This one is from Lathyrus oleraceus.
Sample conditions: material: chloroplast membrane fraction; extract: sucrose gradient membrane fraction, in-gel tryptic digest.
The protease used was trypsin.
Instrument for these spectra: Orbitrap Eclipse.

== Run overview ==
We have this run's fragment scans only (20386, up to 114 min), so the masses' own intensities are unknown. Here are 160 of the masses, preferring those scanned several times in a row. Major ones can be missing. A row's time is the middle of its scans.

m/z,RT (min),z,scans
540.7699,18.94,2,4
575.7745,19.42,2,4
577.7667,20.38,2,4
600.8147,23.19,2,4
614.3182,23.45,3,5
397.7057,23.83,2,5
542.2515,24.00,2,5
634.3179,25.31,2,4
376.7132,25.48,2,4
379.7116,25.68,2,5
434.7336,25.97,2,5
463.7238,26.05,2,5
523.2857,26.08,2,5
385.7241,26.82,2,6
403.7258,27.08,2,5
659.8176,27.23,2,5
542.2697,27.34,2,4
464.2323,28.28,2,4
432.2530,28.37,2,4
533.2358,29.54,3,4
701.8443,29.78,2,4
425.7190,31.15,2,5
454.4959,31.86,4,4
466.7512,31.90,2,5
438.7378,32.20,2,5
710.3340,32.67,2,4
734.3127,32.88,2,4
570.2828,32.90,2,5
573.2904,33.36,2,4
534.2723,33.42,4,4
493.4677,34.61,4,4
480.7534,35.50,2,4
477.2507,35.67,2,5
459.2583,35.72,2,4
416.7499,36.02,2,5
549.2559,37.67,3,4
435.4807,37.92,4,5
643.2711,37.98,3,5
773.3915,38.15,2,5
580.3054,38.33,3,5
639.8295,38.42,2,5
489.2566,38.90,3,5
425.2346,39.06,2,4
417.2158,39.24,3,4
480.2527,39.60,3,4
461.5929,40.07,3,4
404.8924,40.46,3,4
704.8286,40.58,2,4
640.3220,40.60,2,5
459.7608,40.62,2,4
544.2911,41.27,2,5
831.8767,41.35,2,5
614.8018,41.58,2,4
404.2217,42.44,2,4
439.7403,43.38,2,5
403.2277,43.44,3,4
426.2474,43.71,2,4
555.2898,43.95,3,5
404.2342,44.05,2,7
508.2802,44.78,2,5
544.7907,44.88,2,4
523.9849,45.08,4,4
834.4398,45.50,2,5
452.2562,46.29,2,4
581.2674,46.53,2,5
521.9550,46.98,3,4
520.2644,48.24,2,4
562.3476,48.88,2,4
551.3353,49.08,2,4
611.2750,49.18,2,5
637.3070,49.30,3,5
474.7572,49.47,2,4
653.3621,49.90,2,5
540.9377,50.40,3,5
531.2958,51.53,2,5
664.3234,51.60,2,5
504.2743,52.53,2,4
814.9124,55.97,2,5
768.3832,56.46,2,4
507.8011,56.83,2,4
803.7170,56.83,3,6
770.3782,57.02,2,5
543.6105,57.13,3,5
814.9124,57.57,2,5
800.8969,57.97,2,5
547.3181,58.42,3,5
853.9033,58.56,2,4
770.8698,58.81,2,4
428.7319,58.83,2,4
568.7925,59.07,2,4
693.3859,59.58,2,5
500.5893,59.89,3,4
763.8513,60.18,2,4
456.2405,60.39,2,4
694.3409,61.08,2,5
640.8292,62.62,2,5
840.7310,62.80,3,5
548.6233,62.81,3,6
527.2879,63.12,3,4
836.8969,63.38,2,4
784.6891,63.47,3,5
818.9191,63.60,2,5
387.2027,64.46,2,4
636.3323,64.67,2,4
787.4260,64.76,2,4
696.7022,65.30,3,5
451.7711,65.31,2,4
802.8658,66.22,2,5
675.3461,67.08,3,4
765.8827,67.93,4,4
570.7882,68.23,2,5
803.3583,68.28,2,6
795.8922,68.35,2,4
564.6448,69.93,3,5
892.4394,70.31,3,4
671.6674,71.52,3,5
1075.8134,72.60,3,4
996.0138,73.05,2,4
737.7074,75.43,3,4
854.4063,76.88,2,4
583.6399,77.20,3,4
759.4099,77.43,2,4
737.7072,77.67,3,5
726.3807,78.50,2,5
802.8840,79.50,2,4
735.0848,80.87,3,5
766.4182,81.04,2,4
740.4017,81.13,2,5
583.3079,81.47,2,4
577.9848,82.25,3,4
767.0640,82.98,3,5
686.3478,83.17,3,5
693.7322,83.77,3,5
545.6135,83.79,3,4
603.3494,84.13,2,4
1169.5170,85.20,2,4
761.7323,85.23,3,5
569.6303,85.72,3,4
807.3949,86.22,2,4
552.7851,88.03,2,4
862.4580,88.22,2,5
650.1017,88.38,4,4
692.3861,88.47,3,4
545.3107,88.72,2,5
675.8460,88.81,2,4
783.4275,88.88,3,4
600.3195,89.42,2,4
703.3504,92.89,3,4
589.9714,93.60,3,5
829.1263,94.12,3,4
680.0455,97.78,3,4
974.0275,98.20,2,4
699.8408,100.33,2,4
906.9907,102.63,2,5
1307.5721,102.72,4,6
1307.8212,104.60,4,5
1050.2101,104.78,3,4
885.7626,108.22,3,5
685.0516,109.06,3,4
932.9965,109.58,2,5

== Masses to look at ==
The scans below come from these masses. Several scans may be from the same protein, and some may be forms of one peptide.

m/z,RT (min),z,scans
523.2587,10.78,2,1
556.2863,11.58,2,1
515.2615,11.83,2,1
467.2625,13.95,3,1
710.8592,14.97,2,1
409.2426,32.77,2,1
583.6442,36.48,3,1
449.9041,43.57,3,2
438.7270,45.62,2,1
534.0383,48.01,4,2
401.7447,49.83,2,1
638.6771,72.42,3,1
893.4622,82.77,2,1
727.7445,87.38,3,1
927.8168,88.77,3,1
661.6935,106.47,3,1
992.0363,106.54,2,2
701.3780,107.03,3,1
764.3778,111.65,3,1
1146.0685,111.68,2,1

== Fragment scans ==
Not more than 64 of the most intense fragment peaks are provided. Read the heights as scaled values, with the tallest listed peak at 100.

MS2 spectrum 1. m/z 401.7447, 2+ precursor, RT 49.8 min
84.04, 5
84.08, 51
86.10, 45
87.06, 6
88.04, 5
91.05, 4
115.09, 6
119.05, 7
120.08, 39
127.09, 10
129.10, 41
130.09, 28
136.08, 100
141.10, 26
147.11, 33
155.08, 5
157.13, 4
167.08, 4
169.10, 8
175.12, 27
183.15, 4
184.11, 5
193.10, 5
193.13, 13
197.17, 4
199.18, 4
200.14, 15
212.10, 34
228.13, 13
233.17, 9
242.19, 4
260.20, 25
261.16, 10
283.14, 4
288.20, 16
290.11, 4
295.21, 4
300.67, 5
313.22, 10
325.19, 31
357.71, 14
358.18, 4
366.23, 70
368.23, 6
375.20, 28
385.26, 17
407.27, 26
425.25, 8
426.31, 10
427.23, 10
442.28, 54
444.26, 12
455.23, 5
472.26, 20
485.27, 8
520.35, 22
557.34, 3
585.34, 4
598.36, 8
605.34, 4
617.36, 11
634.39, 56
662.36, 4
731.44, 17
Possible peptides: {"APNLFLK": 0.99}
Protein: Glucose-6-phosphate isomerase (KIW84_022096, A0A9D5BAR9)
Interpreted peaks: y(6)(2+) = 366.23; y(5) = 634.39; imm K-NH3 = 84.08; imm L/I = 86.10; y(1)-H2O = 129.10; imm F = 120.08; y(1) = 147.11; internal-PNL = 325.19; y(1)-NH3 = 130.09; internal-NLF = 375.20; y(3) = 407.27; a(2) = 141.10; y(2) = 260.20; y(4) = 520.35; internal-PNLF = 472.26; y(6) = 731.44; y(6)-NH3(2+) = 357.71; y(5)-NH3 = 617.36; b(2) = 169.10; imm N = 87.06; internal-PNLFL = 585.34; b(3) = 283.14; y(2)-H2O = 242.19

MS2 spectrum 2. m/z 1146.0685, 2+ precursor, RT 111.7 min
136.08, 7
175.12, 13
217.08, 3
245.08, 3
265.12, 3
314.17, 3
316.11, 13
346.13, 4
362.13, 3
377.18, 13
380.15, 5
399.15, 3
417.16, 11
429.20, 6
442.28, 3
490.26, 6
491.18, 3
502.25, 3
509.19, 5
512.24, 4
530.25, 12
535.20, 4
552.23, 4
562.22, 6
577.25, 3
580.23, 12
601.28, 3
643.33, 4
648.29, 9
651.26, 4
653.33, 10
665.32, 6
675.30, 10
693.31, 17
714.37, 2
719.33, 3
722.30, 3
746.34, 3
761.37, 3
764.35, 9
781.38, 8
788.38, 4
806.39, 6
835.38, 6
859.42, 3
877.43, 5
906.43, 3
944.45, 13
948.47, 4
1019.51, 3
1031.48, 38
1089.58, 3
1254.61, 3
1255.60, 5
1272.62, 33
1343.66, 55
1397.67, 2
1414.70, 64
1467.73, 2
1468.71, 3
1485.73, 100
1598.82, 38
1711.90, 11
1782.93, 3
Possible peptides: {"YTDEALIAAAQLSYQYISDR": 0.99}
Protein: Chaperone protein ClpC, chloroplastic (P35100)
Interpreted peaks: y(13) = 1485.73; y(12) = 1414.70; y(11) = 1343.66; y(14) = 1598.82; y(8) = 1031.48; y(10) = 1272.62; b(6) = 693.31; y(7) = 944.45; y(1) = 175.12; y(3) = 377.18; internal-DEA = 316.11; b(5) = 580.23; y(15) = 1711.90; internal-TDEA = 417.16; b(6)-H2O = 675.30; y(5) = 653.33; y(6) = 781.38; imm Y = 136.08; y(4) = 490.26; a(6) = 665.32; internal-DEAL = 429.20; b(7) = 806.39; b(5)-H2O = 562.22; y(10)-NH3 = 1255.60; b(4) = 509.19; b(3) = 380.15; b(8) = 877.43; b(9) = 948.47; internal-TDE = 346.13; b(7)-H2O = 788.38; a(5) = 552.23; internal-EAL = 314.17; y(16) = 1782.93; internal-DE = 245.08; y(13)-NH3 = 1468.71; b(3)-H2O = 362.13; b(10) = 1019.51; y(10)-H2O = 1254.61; b(8)-H2O = 859.42; b(2) = 265.12; internal-TD = 217.08; b(4)-H2O = 491.18; y(13)-H2O = 1467.73; y(12)-NH3 = 1397.67

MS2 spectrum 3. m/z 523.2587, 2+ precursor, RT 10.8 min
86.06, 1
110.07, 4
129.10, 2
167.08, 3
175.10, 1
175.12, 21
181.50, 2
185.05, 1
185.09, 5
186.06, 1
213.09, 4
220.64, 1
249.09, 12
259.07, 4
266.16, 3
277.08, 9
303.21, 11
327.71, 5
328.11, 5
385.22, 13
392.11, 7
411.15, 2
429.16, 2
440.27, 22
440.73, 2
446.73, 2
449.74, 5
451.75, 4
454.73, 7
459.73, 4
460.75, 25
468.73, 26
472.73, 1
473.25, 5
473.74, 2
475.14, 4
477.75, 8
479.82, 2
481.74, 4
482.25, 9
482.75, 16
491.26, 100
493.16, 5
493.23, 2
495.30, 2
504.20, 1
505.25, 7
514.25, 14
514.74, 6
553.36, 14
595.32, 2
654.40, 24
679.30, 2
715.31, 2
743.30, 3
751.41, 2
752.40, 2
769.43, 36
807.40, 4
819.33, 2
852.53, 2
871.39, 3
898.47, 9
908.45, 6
Possible peptides: {"M[Oxidation]EDTLHKR": 0.99}
Protein: Chaperone protein ClpC, chloroplastic (P35100)
Interpreted peaks: precursor-CH4SO(2+) = 491.26; y(6) = 769.43; y(5) = 654.40; y(3) = 440.27; y(1) = 175.12; precursor-H2O(2+) = 514.25; y(4) = 553.36; y(6)(2+) = 385.22; a(2) = 249.09; y(2) = 303.21; y(7) = 898.47; b(2) = 277.08; b(3) = 392.11; precursor-NH3(2+) = 514.74; b(4) = 493.16; y(7)(2+) = 449.74; y(5)(2+) = 327.71; b(3)-CH4SO = 328.11; imm H = 110.07; b(2)-H2O = 259.07; b(7)-CH4SO = 807.40; b(4)-H2O = 475.14; b(2)-CH4SO = 213.09; b(7) = 871.39; internal-HK = 266.16; b(6) = 743.30; a(6) = 715.31; y(7)-H2O(2+) = 440.73; y(6)-NH3 = 752.40; y(6)-H2O = 751.41; b(4)-CH4SO = 429.16

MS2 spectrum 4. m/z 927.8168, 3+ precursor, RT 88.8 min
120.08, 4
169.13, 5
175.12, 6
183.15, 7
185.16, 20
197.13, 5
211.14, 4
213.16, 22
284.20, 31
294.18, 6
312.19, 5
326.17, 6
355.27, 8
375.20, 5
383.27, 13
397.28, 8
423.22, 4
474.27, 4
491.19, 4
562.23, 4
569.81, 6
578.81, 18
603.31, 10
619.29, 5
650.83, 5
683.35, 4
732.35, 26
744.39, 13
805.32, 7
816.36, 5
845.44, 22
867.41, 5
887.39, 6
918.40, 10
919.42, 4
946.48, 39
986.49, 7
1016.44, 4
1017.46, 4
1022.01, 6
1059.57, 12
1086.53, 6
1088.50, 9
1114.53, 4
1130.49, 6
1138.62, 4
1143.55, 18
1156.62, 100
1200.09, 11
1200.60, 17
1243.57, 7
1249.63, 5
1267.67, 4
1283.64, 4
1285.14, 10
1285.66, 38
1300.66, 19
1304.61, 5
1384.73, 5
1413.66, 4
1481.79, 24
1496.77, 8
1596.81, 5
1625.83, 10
Possible peptides: {"VLAVLNEASC[Carbamidomethyl]KDPVEPLTIEEVAER": 0.99}
Protein: Glucose-6-phosphate isomerase (KIW84_022096, A0A9D5BAR9)
Interpreted peaks: y(10) = 1156.62; y(8) = 946.48; y(11) = 1285.66; b(3) = 284.20; y(6) = 732.35; y(13) = 1481.79; b(2) = 213.16; y(7) = 845.44; a(2) = 185.16; b(12) = 1300.66; y(20)(2+) = 1143.55; y(10)(2+) = 578.81; y(21)(2+) isotope = 1200.60; b(4) = 383.27; y(9) = 1059.57; y(21)(2+) = 1200.09; y(23)(2+) = 1285.14; y(5) = 603.31; b(15) = 1625.83; b(14) = 1496.77; a(4) = 355.27; internal-LAVL = 397.28; internal-PL-CO = 183.15; y(17)(2+) = 986.49; y(10)-H2O(2+) = 569.81; y(1) = 175.12; y(19)(2+) = 1086.53; y(18)(2+) = 1022.01; internal-PVE = 326.17; internal-PLT-H2O = 294.18; y(22)(2+) = 1249.63; b(12)(2+) = 650.83; y(3) = 375.20; y(14) = 1596.81; internal-PV-CO = 169.13; internal-PLT = 312.19; y(12) = 1384.73; internal-PV = 197.13; y(4) = 474.27; internal-SC[Carbamidomethyl]KD = 491.19; y(7)(2+) = 423.22; b(12)-NH3 = 1283.64; y(11)-H2O = 1267.67; y(10)-H2O = 1138.62; internal-PL = 211.14

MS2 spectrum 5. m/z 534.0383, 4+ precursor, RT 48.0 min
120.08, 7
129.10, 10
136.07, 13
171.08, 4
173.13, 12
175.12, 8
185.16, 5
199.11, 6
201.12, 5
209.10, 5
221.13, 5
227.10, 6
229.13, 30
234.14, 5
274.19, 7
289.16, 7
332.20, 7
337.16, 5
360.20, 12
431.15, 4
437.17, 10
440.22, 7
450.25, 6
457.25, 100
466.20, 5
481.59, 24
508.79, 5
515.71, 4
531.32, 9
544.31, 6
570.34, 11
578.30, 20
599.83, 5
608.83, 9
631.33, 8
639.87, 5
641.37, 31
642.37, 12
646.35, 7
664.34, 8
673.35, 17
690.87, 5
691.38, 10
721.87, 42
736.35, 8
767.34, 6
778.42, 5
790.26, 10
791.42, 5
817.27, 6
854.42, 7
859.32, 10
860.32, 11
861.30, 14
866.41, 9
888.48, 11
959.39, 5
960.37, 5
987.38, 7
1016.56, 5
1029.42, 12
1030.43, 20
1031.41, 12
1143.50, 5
Possible peptides: {"LQHAQLPEEAKELDKEVR": 0.99}
Protein: Chaperone protein ClpC, chloroplastic (P35100)
Interpreted peaks: y(12)(2+) = 721.87; y(12)(3+) = 481.59; b(5) = 578.30; y(11)(2+) = 673.35; y(7) = 888.48; b(6) = 691.38; y(4) = 531.32; y(10)(2+) = 608.83; y(11)-H2O(2+) = 664.34; y(16)(3+) = 631.33; y(1) = 175.12; y(5) = 646.35; y(2) = 274.19; b(4) = 450.25; y(9)(2+) = 544.31; y(10)-H2O(2+) = 599.83; internal-QHA = 337.16; y(13)(2+) = 778.42; y(8)(2+) = 508.79

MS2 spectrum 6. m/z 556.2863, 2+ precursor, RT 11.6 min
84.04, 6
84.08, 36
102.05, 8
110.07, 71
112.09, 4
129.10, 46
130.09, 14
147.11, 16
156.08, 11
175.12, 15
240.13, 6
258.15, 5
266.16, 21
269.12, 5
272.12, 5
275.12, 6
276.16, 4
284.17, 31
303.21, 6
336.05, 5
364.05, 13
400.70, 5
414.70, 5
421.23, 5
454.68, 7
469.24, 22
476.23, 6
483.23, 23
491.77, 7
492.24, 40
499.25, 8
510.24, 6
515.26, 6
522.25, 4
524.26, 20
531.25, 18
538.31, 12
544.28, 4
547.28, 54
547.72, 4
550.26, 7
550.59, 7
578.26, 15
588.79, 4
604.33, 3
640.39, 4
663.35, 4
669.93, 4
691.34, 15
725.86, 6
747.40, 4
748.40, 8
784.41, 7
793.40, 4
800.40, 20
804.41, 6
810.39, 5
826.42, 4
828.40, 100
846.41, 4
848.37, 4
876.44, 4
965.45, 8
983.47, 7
Possible peptides: {"ERYEIHHK": 0.99}
Protein: Chaperone protein ClpC, chloroplastic (P35100)
Interpreted peaks: b(6) = 828.40; imm H = 110.07; precursor-H2O(2+) = 547.28; y(1)-H2O = 129.10; imm K-NH3 = 84.08; y(2) = 284.17; b(7)(2+) = 483.23; y(2)-H2O = 266.16; a(6) = 800.40; y(1) = 147.11; b(5) = 691.34; b(4) = 578.26; y(1)-NH3 = 130.09; b(7) = 965.45; a(1) = 102.05; a(4) = 550.26; y(7)(2+) = 491.77; imm E-H2O = 84.04; internal-HH = 275.12; y(3) = 421.23; b(6)-H2O = 810.39; b(6)(2+) = 414.70; b(2)-NH3 = 269.12; y(6) = 826.42; imm R-NH3 = 112.09; a(5) = 663.35

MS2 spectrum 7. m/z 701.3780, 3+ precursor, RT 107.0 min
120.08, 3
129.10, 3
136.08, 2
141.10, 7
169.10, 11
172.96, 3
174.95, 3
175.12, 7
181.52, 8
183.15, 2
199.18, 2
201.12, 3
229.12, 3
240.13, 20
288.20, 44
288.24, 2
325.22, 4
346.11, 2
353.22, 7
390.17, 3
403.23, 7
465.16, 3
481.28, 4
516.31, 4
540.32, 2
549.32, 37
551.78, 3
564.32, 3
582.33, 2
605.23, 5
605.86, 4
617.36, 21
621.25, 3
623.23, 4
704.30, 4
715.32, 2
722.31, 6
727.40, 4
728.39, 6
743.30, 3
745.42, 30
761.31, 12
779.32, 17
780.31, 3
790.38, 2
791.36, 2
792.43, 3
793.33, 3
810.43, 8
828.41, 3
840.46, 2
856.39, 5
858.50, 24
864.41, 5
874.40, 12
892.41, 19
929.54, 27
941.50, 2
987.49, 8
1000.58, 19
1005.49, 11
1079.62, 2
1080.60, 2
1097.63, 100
Possible peptides: {"TSEM[Oxidation]SAVGLLPAALQTIDIR": 0.99}
Protein: Glucose-6-phosphate isomerase (KIW84_022096, A0A9D5BAR9)
Interpreted peaks: y(10) = 1097.63; y(2) = 288.20; y(10)(2+) = 549.32; y(6) = 745.42; y(8) = 929.54; y(7) = 858.50; y(5) = 617.36; internal-PAA = 240.13; y(9) = 1000.58; b(9) = 892.41; b(8) = 779.32; b(8)-H2O = 761.31; b(9)-H2O = 874.40; b(10) = 1005.49; internal-PA = 169.10; b(10)-H2O = 987.49; internal-PA-CO = 141.10; y(1) = 175.12; internal-LPAA = 353.22; y(3) = 403.23; y(6)-NH3 = 728.39; b(7) = 722.31; a(9) = 864.41; b(6)-H2O = 605.23; b(6) = 623.23; b(7)-H2O = 704.30; internal-PAALQ = 481.28; y(4) = 516.31; y(11)(2+) = 605.86; b(9)-CH4SO = 828.41; b(4) = 465.16; internal-ID = 229.12; internal-ID-CO = 201.12; y(10)-H2O = 1079.62; y(10)-H2O(2+) = 540.32; b(8)-CH4SO = 715.32; b(10)-CH4SO = 941.50; y(10)-NH3 = 1080.60

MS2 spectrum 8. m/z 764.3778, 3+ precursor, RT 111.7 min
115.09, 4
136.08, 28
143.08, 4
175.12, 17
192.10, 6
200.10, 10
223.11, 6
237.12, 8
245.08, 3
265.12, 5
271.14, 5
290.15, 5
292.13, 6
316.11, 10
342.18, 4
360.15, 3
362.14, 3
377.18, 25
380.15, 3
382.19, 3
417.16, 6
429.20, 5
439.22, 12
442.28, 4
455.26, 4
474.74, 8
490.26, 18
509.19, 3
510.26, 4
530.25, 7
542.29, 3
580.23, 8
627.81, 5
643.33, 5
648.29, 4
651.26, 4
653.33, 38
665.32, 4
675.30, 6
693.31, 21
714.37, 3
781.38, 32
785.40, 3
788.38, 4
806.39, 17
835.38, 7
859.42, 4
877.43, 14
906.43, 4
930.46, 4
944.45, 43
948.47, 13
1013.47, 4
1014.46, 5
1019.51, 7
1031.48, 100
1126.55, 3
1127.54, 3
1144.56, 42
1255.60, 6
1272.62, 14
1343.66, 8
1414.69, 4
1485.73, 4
Same neutral mass as scan 2, at another charge and at about the same time. Shared peaks include that scan's y(5), y(6), y(7), y(8), y(10), y(11), y(12) and y(13).
Possible peptides: {"YTDEALIAAAQLSYQYISDR": 0.99}
Protein: Chaperone protein ClpC, chloroplastic (P35100)
Interpreted peaks: y(8) = 1031.48; y(7) = 944.45; y(9) = 1144.56; y(5) = 653.33; y(6) = 781.38; imm Y = 136.08; y(3) = 377.18; b(6) = 693.31; y(4) = 490.26; y(1) = 175.12; b(7) = 806.39; b(8) = 877.43; y(10) = 1272.62; b(9) = 948.47; internal-DEA = 316.11; internal-AQ = 200.10; a(2) = 237.12; b(5) = 580.23; y(11) = 1343.66; b(10) = 1019.51; b(6)-H2O = 675.30; y(10)-NH3 = 1255.60; internal-TDEA = 417.16; internal-YQ = 292.13; internal-DEAL = 429.20; y(8)-NH3 = 1014.46; y(2) = 290.15; b(2) = 265.12; y(10)-H2O(2+) = 627.81; internal-AAQ = 271.14; a(6) = 665.32; b(7)-H2O = 788.38; y(12) = 1414.69; internal-AA = 143.08; internal-AAAQ = 342.18; y(8)-H2O = 1013.47; y(13) = 1485.73; b(8)-H2O = 859.42; b(9)-H2O = 930.46; internal-AA-CO = 115.09; b(4) = 509.19; y(3)-NH3 = 360.15; y(6)-H2O(2+) = 382.19; b(3) = 380.15; y(9)-NH3 = 1127.54; y(9)-H2O = 1126.55; internal-DE = 245.08; b(3)-H2O = 362.14

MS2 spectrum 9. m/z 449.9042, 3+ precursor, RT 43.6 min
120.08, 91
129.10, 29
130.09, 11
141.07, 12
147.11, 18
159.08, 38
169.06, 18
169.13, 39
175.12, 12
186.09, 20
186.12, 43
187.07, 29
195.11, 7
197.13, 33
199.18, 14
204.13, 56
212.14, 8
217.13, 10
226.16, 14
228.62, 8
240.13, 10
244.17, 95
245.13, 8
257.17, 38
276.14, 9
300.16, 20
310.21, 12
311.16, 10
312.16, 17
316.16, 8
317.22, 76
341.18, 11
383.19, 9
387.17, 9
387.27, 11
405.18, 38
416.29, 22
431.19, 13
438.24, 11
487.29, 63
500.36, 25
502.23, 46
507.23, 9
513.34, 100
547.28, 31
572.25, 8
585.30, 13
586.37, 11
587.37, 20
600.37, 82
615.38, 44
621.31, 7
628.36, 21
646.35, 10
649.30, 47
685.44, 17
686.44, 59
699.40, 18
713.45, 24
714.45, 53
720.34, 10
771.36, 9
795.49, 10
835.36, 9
Possible peptides: {"KM[Oxidation]EPFADPVIGK": 0.99}
Protein: Beta-carotene isomerase D27-like C-terminal domain-containing protein (KIW84_053164, A0A9D4WPP9)
Interpreted peaks: y(5) = 513.34; imm F = 120.08; y(3) = 317.22; y(2) = 204.13; b(5) = 649.30; b(4) = 502.23; y(2)-H2O = 186.12; b(3) = 405.18; y(5)(2+) = 257.17; y(1)-H2O = 129.10; y(4) = 416.29; y(6) = 628.36; y(1) = 147.11; y(7) = 699.40; internal-DPV = 312.16; b(5)-CH4SO = 585.30; internal-PFAD = 431.19; internal-PVI = 310.21; b(4)-CH4SO = 438.24; b(3)-CH4SO = 341.18; y(1)-NH3 = 130.09; b(6) = 720.34; b(7)-CH4SO = 771.36; b(3)-H2O = 387.17; b(7) = 835.36; b(2) = 276.14; internal-ADPV = 383.19; b(2)-CH4SO = 212.14; internal-PFA = 316.16; a(5) = 621.31
Likely interfering peptide: GQVDLIVR (2+, m/z 450.27): y(1) = 175.12; b(2) = 186.09; y(3) = 387.27; y(4) = 500.36; y(5) = 615.38; y(6) = 714.45

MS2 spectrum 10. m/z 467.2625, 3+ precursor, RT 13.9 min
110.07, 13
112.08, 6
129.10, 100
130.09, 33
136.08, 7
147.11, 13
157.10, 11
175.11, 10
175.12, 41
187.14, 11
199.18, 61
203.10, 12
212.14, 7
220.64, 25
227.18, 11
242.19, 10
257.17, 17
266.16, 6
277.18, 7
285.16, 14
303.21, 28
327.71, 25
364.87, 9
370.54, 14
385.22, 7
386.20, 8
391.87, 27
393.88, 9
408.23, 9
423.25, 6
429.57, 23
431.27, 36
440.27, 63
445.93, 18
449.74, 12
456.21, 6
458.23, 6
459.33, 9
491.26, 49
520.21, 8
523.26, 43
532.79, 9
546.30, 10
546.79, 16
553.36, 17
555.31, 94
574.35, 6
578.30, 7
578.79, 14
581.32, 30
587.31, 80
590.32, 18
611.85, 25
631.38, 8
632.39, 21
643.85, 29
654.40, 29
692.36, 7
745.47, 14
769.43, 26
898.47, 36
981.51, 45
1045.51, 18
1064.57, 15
Relative to scan 3, this peptide measures about 354.26 Da heavier. Shared peaks include scan 3's y(3), y(4), y(5), y(5)(2+), y(6), y(6)(2+), y(7) and y(7)(2+).
Possible peptides: {"LLKM[Oxidation]EDTLHKR": 0.99}
Protein: Chaperone protein ClpC, chloroplastic (P35100)
Interpreted peaks: y(9)-CH4SO(2+) = 555.31; y(9)(2+) = 587.31; y(3) = 440.27; a(2) = 199.18; y(8)-CH4SO(2+) = 491.26; y(8)-CH4SO = 981.51; y(8)(2+) = 523.26; y(1) = 175.12; y(7) = 898.47; y(5) = 654.40; y(10)(2+) = 643.85; y(2) = 303.21; y(9)(3+) = 391.87; y(6) = 769.43; y(3)(2+) = 220.64; y(10)-CH4SO(2+) = 611.85; y(5)(2+) = 327.71; y(10)(3+) = 429.57; y(8) = 1045.51; precursor-CH4SO(3+) = 445.93; y(4) = 553.36; y(9)-NH3(2+) = 578.79; imm H = 110.07; y(7)(2+) = 449.74; b(2) = 227.18; internal-LK = 242.19; internal-KM[Oxidation]ED = 520.21; y(9)-H2O(2+) = 578.30; y(6)(2+) = 385.22; y(4)(2+) = 277.18; y(3)-NH3 = 423.25; internal-HK = 266.16

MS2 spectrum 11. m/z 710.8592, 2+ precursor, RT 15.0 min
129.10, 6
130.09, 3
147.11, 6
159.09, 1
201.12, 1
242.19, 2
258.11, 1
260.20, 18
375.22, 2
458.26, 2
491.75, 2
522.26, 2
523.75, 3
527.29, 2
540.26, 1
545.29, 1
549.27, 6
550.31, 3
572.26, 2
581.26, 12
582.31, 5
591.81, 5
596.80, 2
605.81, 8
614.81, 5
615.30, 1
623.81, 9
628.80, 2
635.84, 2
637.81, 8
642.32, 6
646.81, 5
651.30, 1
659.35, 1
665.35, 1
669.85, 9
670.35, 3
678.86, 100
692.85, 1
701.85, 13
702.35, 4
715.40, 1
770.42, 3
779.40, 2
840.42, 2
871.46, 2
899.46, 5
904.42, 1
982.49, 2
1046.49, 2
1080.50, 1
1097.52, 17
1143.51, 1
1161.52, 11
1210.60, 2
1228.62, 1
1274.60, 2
Possible peptides: {"AGELRDKEM[Oxidation]DLK": 0.99}
Protein: Chaperone protein ClpC, chloroplastic (P35100)
Interpreted peaks: precursor-CH4SO(2+) = 678.86; y(2) = 260.20; b(10)-CH4SO = 1097.52; precursor-H2O(2+) = 701.85; b(10)(2+) = 581.26; b(10) = 1161.52; b(11)(2+) = 637.81; b(6) = 642.32; y(1)-H2O = 129.10; y(1) = 147.11; b(8) = 899.46; y(9)(2+) = 582.31; precursor-NH3(2+) = 702.35; b(7) = 770.42; b(9)(2+) = 523.75; y(9)-CH4SO(2+) = 550.31; y(1)-NH3 = 130.09; b(11)-CH4SO = 1210.60; y(4) = 522.26; y(3) = 375.22; y(2)-H2O = 242.19; y(6) = 779.40; b(5) = 527.29; a(8) = 871.46; b(9)-CH4SO = 982.49; y(4)-CH4SO = 458.26; b(9) = 1046.49; b(10)-H2O(2+) = 572.26; b(11)-H2O(2+) = 628.80; b(11) = 1274.60; y(6)-CH4SO = 715.40; b(3) = 258.11; b(10)-H2O = 1143.51; y(5) = 651.30

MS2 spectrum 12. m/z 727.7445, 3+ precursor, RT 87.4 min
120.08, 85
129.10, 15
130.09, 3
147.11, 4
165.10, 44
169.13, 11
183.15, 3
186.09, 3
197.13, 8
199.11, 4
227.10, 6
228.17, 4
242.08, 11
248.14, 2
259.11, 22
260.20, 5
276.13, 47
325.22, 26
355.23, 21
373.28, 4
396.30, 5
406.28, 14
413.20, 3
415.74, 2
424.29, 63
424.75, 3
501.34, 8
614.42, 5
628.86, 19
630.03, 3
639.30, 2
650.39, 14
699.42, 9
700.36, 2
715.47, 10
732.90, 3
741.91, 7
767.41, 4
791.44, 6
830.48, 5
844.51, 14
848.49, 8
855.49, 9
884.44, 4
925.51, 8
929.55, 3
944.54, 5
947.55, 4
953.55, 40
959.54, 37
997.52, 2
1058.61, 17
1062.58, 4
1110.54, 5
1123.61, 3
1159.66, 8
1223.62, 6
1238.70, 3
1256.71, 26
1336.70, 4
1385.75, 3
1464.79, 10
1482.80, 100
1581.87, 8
Possible peptides: {"FQPVKVPEPTVDETIQILK": 0.99}
Protein: Chaperone protein ClpC, chloroplastic (P35100)
Interpreted peaks: y(13) = 1482.80; imm F = 120.08; internal-PVKV = 424.29; b(2) = 276.13; y(17)(2+) = 953.55; y(8) = 959.54; internal-PVK = 325.22; y(11) = 1256.71; b(2)-NH3 = 259.11; internal-IQI = 355.23; y(11)(2+) = 628.86; y(9) = 1058.61; y(1)-H2O = 129.10; y(7) = 844.51; internal-PVKVPE = 650.39; internal-PV-CO = 169.13; y(13)-H2O = 1464.79; y(6) = 715.47; y(15)(2+) = 855.49; b(6) = 699.42; y(10) = 1159.66; internal-PV = 197.13; b(8) = 925.51; y(4) = 501.34; y(14) = 1581.87; y(13)(2+) = 741.91; internal-PE = 227.10; y(14)(2+) = 791.44; y(5) = 614.42; y(17)-H2O(2+) = 944.54; y(2) = 260.20; y(3) = 373.28; y(1) = 147.11; internal-PT = 199.11; internal-VK = 228.17; internal-PTVD = 413.20; y(11)-H2O = 1238.70; b(10) = 1123.61; y(12) = 1385.75; y(1)-NH3 = 130.09; y(13)-H2O(2+) = 732.90; a(2) = 248.14; internal-PEPTVD = 639.30

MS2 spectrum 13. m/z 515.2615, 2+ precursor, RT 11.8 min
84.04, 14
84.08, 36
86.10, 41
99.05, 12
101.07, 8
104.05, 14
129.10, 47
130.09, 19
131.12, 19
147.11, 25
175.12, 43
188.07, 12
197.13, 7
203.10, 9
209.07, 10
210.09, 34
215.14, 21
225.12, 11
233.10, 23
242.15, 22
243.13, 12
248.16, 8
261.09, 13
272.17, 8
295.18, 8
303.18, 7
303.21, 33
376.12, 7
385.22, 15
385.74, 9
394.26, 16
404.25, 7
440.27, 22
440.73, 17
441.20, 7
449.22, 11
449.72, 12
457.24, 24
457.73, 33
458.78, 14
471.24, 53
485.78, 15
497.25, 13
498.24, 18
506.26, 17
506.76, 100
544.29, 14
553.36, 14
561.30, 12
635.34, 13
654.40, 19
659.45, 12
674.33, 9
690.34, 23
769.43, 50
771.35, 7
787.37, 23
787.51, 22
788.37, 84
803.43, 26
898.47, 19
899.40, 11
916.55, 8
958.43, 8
Compared with scan 3, the neutral mass is about 15.99 Da lighter. The peaks in common include that scan's y(1), y(2), y(3), y(4), y(5), y(6), y(6)(2+) and y(7). Moved by the same mass: that scan's b(2) to 261.09, b(3) to 376.12.
Possible peptides: {"MEDTLHKR": 0.99}
Protein: Chaperone protein ClpC, chloroplastic (P35100)
Interpreted peaks: y(6) = 769.43; y(1) = 175.12; imm L/I = 86.10; imm K-NH3 = 84.08; y(2) = 303.21; a(2) = 233.10; y(3) = 440.27; y(7) = 898.47; y(5) = 654.40; y(7)-H2O(2+) = 440.73; precursor-H2O(2+) = 506.26; y(6)(2+) = 385.22; imm M = 104.05; imm E-H2O = 84.04; y(4) = 553.36; b(2) = 261.09; b(3) = 376.12

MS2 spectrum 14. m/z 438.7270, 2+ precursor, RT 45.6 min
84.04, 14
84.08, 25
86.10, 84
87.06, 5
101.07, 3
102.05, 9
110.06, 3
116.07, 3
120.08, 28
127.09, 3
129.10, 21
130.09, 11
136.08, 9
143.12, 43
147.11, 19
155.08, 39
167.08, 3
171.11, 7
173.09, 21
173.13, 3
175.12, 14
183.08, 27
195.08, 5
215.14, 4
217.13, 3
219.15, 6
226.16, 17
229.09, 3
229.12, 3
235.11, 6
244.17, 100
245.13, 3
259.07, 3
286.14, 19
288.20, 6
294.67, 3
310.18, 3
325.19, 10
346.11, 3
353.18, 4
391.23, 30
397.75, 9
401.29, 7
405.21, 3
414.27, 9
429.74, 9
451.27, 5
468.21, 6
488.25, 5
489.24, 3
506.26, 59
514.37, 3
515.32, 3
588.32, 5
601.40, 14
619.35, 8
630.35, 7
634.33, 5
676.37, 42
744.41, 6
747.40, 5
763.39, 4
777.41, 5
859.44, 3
Possible peptides: {"EAGLDFPK": 0.99}
Protein: Glucose-6-phosphate isomerase (KIW84_022096, A0A9D5BAR9)
Interpreted peaks: y(2) = 244.17; imm L/I = 86.10; y(4) = 506.26; internal-GL-CO = 143.12; y(6) = 676.37; y(3) = 391.23; imm F = 120.08; b(2)-H2O = 183.08; imm K-NH3 = 84.08; a(2) = 173.09; y(1)-H2O = 129.10; internal-GLD = 286.14; y(1) = 147.11; y(2)-H2O = 226.16; imm E-H2O = 84.04; y(1)-NH3 = 130.09; a(1) = 102.05; y(5) = 619.35; internal-GL = 171.11; b(5)-H2O = 468.21; y(7) = 747.40; y(4)-H2O = 488.25; b(4)-H2O = 353.18; y(5)(2+) = 310.18; y(4)-NH3 = 489.24; internal-FP = 245.13; internal-FP-CO = 217.13; internal-LD = 229.12

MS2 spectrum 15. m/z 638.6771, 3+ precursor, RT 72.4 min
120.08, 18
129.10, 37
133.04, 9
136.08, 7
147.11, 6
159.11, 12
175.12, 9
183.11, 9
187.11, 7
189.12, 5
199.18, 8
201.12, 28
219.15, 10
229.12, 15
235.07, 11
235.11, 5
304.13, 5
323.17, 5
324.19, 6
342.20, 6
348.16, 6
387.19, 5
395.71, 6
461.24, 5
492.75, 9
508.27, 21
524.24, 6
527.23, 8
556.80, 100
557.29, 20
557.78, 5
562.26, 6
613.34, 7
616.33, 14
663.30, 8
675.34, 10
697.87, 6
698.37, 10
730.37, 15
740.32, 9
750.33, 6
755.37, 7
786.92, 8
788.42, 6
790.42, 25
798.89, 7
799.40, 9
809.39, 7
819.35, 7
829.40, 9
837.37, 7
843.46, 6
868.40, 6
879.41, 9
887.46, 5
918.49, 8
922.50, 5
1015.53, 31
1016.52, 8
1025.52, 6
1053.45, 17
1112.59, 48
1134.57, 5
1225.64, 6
Possible peptides: {"EVLLSM[Oxidation]LPPGAPDQFRK": 0.99}
Protein: Beta-carotene isomerase D27-like C-terminal domain-containing protein (KIW84_053164, A0A9D4WPP9)
Interpreted peaks: y(10)(2+) = 556.80; y(10) = 1112.59; y(1)-H2O = 129.10; y(9) = 1015.53; a(2) = 201.12; y(6) = 790.42; y(9)(2+) = 508.27; imm F = 120.08; b(2) = 229.12; y(13)(2+) = 730.37; internal-SM[Oxidation] = 235.07; y(14)(2+) = 786.92; y(8) = 918.49; y(11)(2+) = 613.34; b(3) = 342.20; y(1) = 147.11; y(6)(2+) = 395.71; internal-LSM[Oxidation] = 348.16; b(3)-H2O = 324.19; y(15)(2+) = 843.46; internal-PPGA = 323.17; internal-LLSM[Oxidation] = 461.24
Likely interfering peptide: KDAQASDIPVVLIENSGR (3+, m/z 638.01): y(1) = 175.12; y(5) = 562.26; y(6) = 675.34; y(7) = 788.42; b(8) = 829.40; b(10) = 1025.52

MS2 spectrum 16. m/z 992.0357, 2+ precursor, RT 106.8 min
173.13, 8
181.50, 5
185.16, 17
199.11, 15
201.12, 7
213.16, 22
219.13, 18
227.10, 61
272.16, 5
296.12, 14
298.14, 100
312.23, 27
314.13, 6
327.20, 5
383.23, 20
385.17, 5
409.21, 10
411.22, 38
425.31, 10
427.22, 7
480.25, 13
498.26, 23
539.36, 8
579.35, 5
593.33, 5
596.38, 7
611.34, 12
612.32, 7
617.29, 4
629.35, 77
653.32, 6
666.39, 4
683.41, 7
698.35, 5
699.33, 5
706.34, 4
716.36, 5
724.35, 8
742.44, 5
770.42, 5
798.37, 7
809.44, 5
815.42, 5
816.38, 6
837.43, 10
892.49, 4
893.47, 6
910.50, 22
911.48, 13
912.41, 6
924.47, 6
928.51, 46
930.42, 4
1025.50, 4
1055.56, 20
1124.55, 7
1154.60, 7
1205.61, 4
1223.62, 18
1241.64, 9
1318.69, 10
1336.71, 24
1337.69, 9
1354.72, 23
Possible peptides: {"VIVLNGSSGTPESLPEALSI": 0.99}
Protein: Chaperone protein ClpC, chloroplastic (P35100)
Interpreted peaks: internal-PEA = 298.14; y(6) = 629.35; internal-PE = 227.10; b(10) = 928.51; internal-LPEA = 411.22; b(3) = 312.23; b(14)-H2O = 1336.71; internal-PEALS = 498.26; b(14) = 1354.72; b(2) = 213.16; b(10)-H2O = 910.50; y(10) = 1055.56; b(13)-H2O = 1223.62; y(2) = 219.13; a(2) = 185.16; internal-TP = 199.11; internal-PES-H2O = 296.12; b(10)-NH3 = 911.48; y(6)-H2O = 611.34; b(4) = 425.31; b(13) = 1241.64; b(14)-NH3 = 1337.69; b(5) = 539.36; b(6) = 596.38; b(12) = 1154.60; y(2)-H2O = 201.12; internal-PESL = 427.22; b(7) = 683.41; internal-PESLPE = 653.32; internal-PES = 314.13; internal-GTPE = 385.17; b(6)-NH3 = 579.35; y(7) = 742.44; internal-ALS = 272.16; internal-VLN = 327.20; b(7)-NH3 = 666.39

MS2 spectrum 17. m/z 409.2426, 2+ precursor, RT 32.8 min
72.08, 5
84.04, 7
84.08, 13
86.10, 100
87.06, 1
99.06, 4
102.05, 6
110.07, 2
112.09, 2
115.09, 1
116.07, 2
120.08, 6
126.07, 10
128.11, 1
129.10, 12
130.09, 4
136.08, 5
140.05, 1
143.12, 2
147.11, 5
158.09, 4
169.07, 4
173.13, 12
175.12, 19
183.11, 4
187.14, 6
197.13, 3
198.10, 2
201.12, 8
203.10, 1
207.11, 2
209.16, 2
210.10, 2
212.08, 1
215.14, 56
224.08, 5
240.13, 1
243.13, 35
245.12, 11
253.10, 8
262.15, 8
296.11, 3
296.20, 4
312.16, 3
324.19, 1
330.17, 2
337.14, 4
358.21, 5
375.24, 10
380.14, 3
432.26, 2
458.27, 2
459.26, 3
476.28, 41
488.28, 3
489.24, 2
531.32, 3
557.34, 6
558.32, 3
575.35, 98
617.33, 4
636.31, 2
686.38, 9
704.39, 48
Possible peptides: {"IEVTISR": 0.99}
Protein: dihydropyrimidinase (KIW84_020585, A0A9D4Y6S0)
Interpreted peaks: imm L/I = 86.10; y(5) = 575.35; a(2) = 215.14; y(6) = 704.39; y(4) = 476.28; b(2) = 243.13; y(1) = 175.12; internal-VT-CO = 173.13; y(2)-NH3 = 245.12; y(3) = 375.24; y(6)-H2O = 686.38; internal-VT = 201.12; y(2) = 262.15; imm E-H2O = 84.04; y(5)-H2O = 557.34; imm E = 102.05; imm V = 72.08; y(3)-NH3 = 358.21; internal-VT-H2O = 183.11; y(1)-NH3 = 158.09; y(5)-NH3 = 558.32; internal-EVT-H2O = 312.16; y(4)-NH3 = 459.26; internal-EVT = 330.17; y(4)-H2O = 458.27; imm R-NH3 = 112.09; b(3)-H2O = 324.19

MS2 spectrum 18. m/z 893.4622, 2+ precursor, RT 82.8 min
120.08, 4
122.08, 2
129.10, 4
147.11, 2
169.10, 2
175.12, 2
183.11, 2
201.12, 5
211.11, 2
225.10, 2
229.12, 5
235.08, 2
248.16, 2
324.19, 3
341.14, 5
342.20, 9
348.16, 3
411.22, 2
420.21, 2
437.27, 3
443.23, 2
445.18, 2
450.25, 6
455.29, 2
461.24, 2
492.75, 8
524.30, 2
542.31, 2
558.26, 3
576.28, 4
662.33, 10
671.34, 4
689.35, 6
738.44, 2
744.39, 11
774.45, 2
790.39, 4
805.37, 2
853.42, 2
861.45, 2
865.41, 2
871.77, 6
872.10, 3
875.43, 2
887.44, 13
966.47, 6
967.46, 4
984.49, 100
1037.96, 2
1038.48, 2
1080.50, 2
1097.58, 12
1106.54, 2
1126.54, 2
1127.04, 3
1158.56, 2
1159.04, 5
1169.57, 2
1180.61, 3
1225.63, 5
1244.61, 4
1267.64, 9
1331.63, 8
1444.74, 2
Against scan 15, this peptide measures about 128.10 Da lighter. Recurring here: scan 15's b(2) and b(3). Shifted by that mass, divided by the ion's charge: scan 15's y(6) to 662.33 (y(5) here), y(8) to 790.39 (y(7) here), y(9) to 887.44 (y(8) here), y(10) to 984.49 (y(9) here), y(10)(2+) to 492.75 (y(9)(2+) here).
Possible peptides: {"EVLLSM[Oxidation]LPPGAPDQFR": 0.99}
Protein: Beta-carotene isomerase D27-like C-terminal domain-containing protein (KIW84_053164, A0A9D4WPP9)
Interpreted peaks: y(9) = 984.49; y(8) = 887.44; y(10) = 1097.58; y(5) = 662.33; y(12)-CH4SO = 1267.64; b(3) = 342.20; y(9)(2+) = 492.75; y(12) = 1331.63; y(9)-H2O = 966.47; y(3) = 450.25; b(6) = 689.35; a(2) = 201.12; internal-PDQ = 341.14; b(2) = 229.12; y(7) = 790.39; b(6)-H2O = 671.34; y(11) = 1244.61; y(9)-NH3 = 967.46; imm F = 120.08; internal-LSM[Oxidation] = 348.16; y(11)-CH4SO = 1180.61; b(3)-H2O = 324.19; b(4)-H2O = 437.27; y(1) = 175.12; internal-LLSM[Oxidation] = 461.24; b(4) = 455.29; b(7)-CH4SO = 738.44; b(2)-H2O = 211.11; b(5)-H2O = 524.30; internal-SM[Oxidation] = 235.08; y(13) = 1444.74; b(5) = 542.31; internal-AP = 169.10

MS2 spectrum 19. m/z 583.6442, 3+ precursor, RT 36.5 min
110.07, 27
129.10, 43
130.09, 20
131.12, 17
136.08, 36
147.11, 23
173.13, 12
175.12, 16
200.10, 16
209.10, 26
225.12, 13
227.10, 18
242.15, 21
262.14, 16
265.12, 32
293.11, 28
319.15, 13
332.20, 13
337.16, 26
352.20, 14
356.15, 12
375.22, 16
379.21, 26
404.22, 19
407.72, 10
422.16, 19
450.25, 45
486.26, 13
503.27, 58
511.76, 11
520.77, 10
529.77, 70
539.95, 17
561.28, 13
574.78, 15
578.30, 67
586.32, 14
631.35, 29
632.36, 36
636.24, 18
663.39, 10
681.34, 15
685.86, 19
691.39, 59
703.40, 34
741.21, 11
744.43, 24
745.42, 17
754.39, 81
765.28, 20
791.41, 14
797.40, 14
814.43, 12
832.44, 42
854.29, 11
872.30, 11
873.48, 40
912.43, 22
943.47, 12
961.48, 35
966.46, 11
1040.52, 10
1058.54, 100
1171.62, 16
Relative to scan 5, this peptide measures about 384.21 Da lighter. Recurring here: scan 5's b(4), b(5) and b(6). Shifted by that mass, divided by the ion's charge: that scan's y(4) to 147.11 (y(1) here), y(5) to 262.14 (y(2) here), y(9)(2+) to 352.20 (y(6)(2+) here), y(12)(2+) to 529.77 (y(9)(2+) here), y(13)(2+) to 586.32 (y(10)(2+) here).
Possible peptides: {"LQHAQLPEEAKELDK": 0.99}
Protein: Chaperone protein ClpC, chloroplastic (P35100)
Interpreted peaks: y(9) = 1058.54; y(13)(2+) = 754.39; y(9)(2+) = 529.77; b(5) = 578.30; b(6) = 691.39; b(4) = 450.25; y(1)-H2O = 129.10; y(7) = 832.44; y(5) = 632.36; y(8) = 961.48; y(6) = 703.40; imm H = 110.07; internal-HA = 209.10; b(3) = 379.21; internal-QHA = 337.16; y(1) = 147.11; b(2) = 242.15; y(1)-NH3 = 130.09; y(12)(2+) = 685.86; internal-PE = 227.10; internal-AQ = 200.10; y(3) = 375.22; y(2) = 262.14; y(10) = 1171.62; y(6)(2+) = 352.20; y(10)(2+) = 586.32; y(4)-H2O = 486.26; b(5)-NH3 = 561.28; b(2)-NH3 = 225.12; internal-PEE = 356.15; y(8)-H2O = 943.47; y(7)-H2O = 814.43; y(9)-H2O = 1040.52; a(6) = 663.39; y(9)-H2O(2+) = 520.77; y(7)-H2O(2+) = 407.72

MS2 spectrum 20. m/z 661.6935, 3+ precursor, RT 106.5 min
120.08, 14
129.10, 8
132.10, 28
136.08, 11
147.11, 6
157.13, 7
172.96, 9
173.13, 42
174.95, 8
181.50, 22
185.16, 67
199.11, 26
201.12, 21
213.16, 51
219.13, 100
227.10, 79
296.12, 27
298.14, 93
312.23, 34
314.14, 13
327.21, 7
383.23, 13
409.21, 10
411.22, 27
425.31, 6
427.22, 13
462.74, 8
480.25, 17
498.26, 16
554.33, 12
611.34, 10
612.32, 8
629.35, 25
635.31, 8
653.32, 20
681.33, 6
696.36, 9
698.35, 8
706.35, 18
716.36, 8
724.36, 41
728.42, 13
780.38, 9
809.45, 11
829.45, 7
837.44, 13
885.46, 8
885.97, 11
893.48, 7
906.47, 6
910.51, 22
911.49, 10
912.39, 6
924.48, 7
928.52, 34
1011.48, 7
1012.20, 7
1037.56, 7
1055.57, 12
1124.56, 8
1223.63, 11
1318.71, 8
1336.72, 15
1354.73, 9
The same neutral mass as scan 16, at another charge and at about the same time. The peaks in common include that scan's b(2), b(3), b(4), b(10), b(14), y(2), y(6) and y(10).
Possible peptides: {"VIVLNGSSGTPESLPEALSI": 0.90}
Protein: Chaperone protein ClpC, chloroplastic (P35100)
Interpreted peaks: y(2) = 219.13; internal-PEA = 298.14; a(2) = 185.16; b(2) = 213.16; b(3) = 312.23; b(10) = 928.52; y(1) = 132.10; internal-LPEA = 411.22; internal-PES-H2O = 296.12; y(6) = 629.35; b(10)-H2O = 910.51; y(2)-H2O = 201.12; internal-PESLPE = 653.32; internal-PEALS = 498.26; b(14)-H2O = 1336.72; internal-PES = 314.14; internal-PESL = 427.22; y(10) = 1055.57; b(9)-H2O = 809.45; b(13)-H2O = 1223.63; b(10)-NH3 = 911.49; y(6)-H2O = 611.34; b(14) = 1354.73; internal-VLN = 327.21; y(10)-H2O = 1037.56; b(4) = 425.31

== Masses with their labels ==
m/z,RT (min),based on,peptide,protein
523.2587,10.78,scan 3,M[Oxidation]EDTLHKR,"Chaperone protein ClpC, chloroplastic (P35100)"
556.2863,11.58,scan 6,ERYEIHHK,"Chaperone protein ClpC, chloroplastic (P35100)"
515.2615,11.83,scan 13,MEDTLHKR,"Chaperone protein ClpC, chloroplastic (P35100)"
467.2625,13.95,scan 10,LLKM[Oxidation]EDTLHKR,"Chaperone protein ClpC, chloroplastic (P35100)"
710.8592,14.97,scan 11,AGELRDKEM[Oxidation]DLK,"Chaperone protein ClpC, chloroplastic (P35100)"
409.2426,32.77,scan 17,IEVTISR,dihydropyrimidinase (A0A9D4Y6S0)
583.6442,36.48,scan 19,LQHAQLPEEAKELDK,"Chaperone protein ClpC, chloroplastic (P35100)"
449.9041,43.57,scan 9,KM[Oxidation]EPFADPVIGK,Beta-carotene isomerase D27-like C-terminal domain-containing protein (A0A9D4WPP9)
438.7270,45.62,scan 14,EAGLDFPK,Glucose-6-phosphate isomerase (A0A9D5BAR9)
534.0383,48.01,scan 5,LQHAQLPEEAKELDKEVR,"Chaperone protein ClpC, chloroplastic (P35100)"
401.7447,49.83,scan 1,APNLFLK,Glucose-6-phosphate isomerase (A0A9D5BAR9)
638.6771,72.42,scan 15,EVLLSM[Oxidation]LPPGAPDQFRK,Beta-carotene isomerase D27-like C-terminal domain-containing protein (A0A9D4WPP9)
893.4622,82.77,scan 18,EVLLSM[Oxidation]LPPGAPDQFR,Beta-carotene isomerase D27-like C-terminal domain-containing protein (A0A9D4WPP9)
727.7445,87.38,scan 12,FQPVKVPEPTVDETIQILK,"Chaperone protein ClpC, chloroplastic (P35100)"
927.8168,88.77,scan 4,VLAVLNEASC[Carbamidomethyl]KDPVEPLTIEEVAER,Glucose-6-phosphate isomerase (A0A9D5BAR9)
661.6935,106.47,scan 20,VIVLNGSSGTPESLPEALSI,"Chaperone protein ClpC, chloroplastic (P35100)"
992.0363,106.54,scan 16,VIVLNGSSGTPESLPEALSI,"Chaperone protein ClpC, chloroplastic (P35100)"
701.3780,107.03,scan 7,TSEM[Oxidation]SAVGLLPAALQTIDIR,Glucose-6-phosphate isomerase (A0A9D5BAR9)
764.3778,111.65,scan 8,YTDEALIAAAQLSYQYISDR,"Chaperone protein ClpC, chloroplastic (P35100)"
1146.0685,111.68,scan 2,YTDEALIAAAQLSYQYISDR,"Chaperone protein ClpC, chloroplastic (P35100)"

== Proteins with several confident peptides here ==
- Scans 1, 4, 7 and 14: 4 peptides of Glucose-6-phosphate isomerase (KIW84_022096, A0A9D5BAR9). These scans cover residues 149-155, 270-277, 312-331 and 542-566 of its 616 residues.
- Scans 2, 3, 5, 6, 8, 10, 11, 12, 13, 16, 19 and 20: 9 peptides of Chaperone protein ClpC, chloroplastic (P35100). These scans cover residues 426-444, 448-455, 458-477, 496-513, 531-542, 597-607 and 903-922 of its 922 residues.
- Scans 9, 15 and 18: 3 peptides of Beta-carotene isomerase D27-like C-terminal domain-containing protein (KIW84_053164, A0A9D4WPP9). These scans cover residues 63-74 and 116-132 of its 264 residues.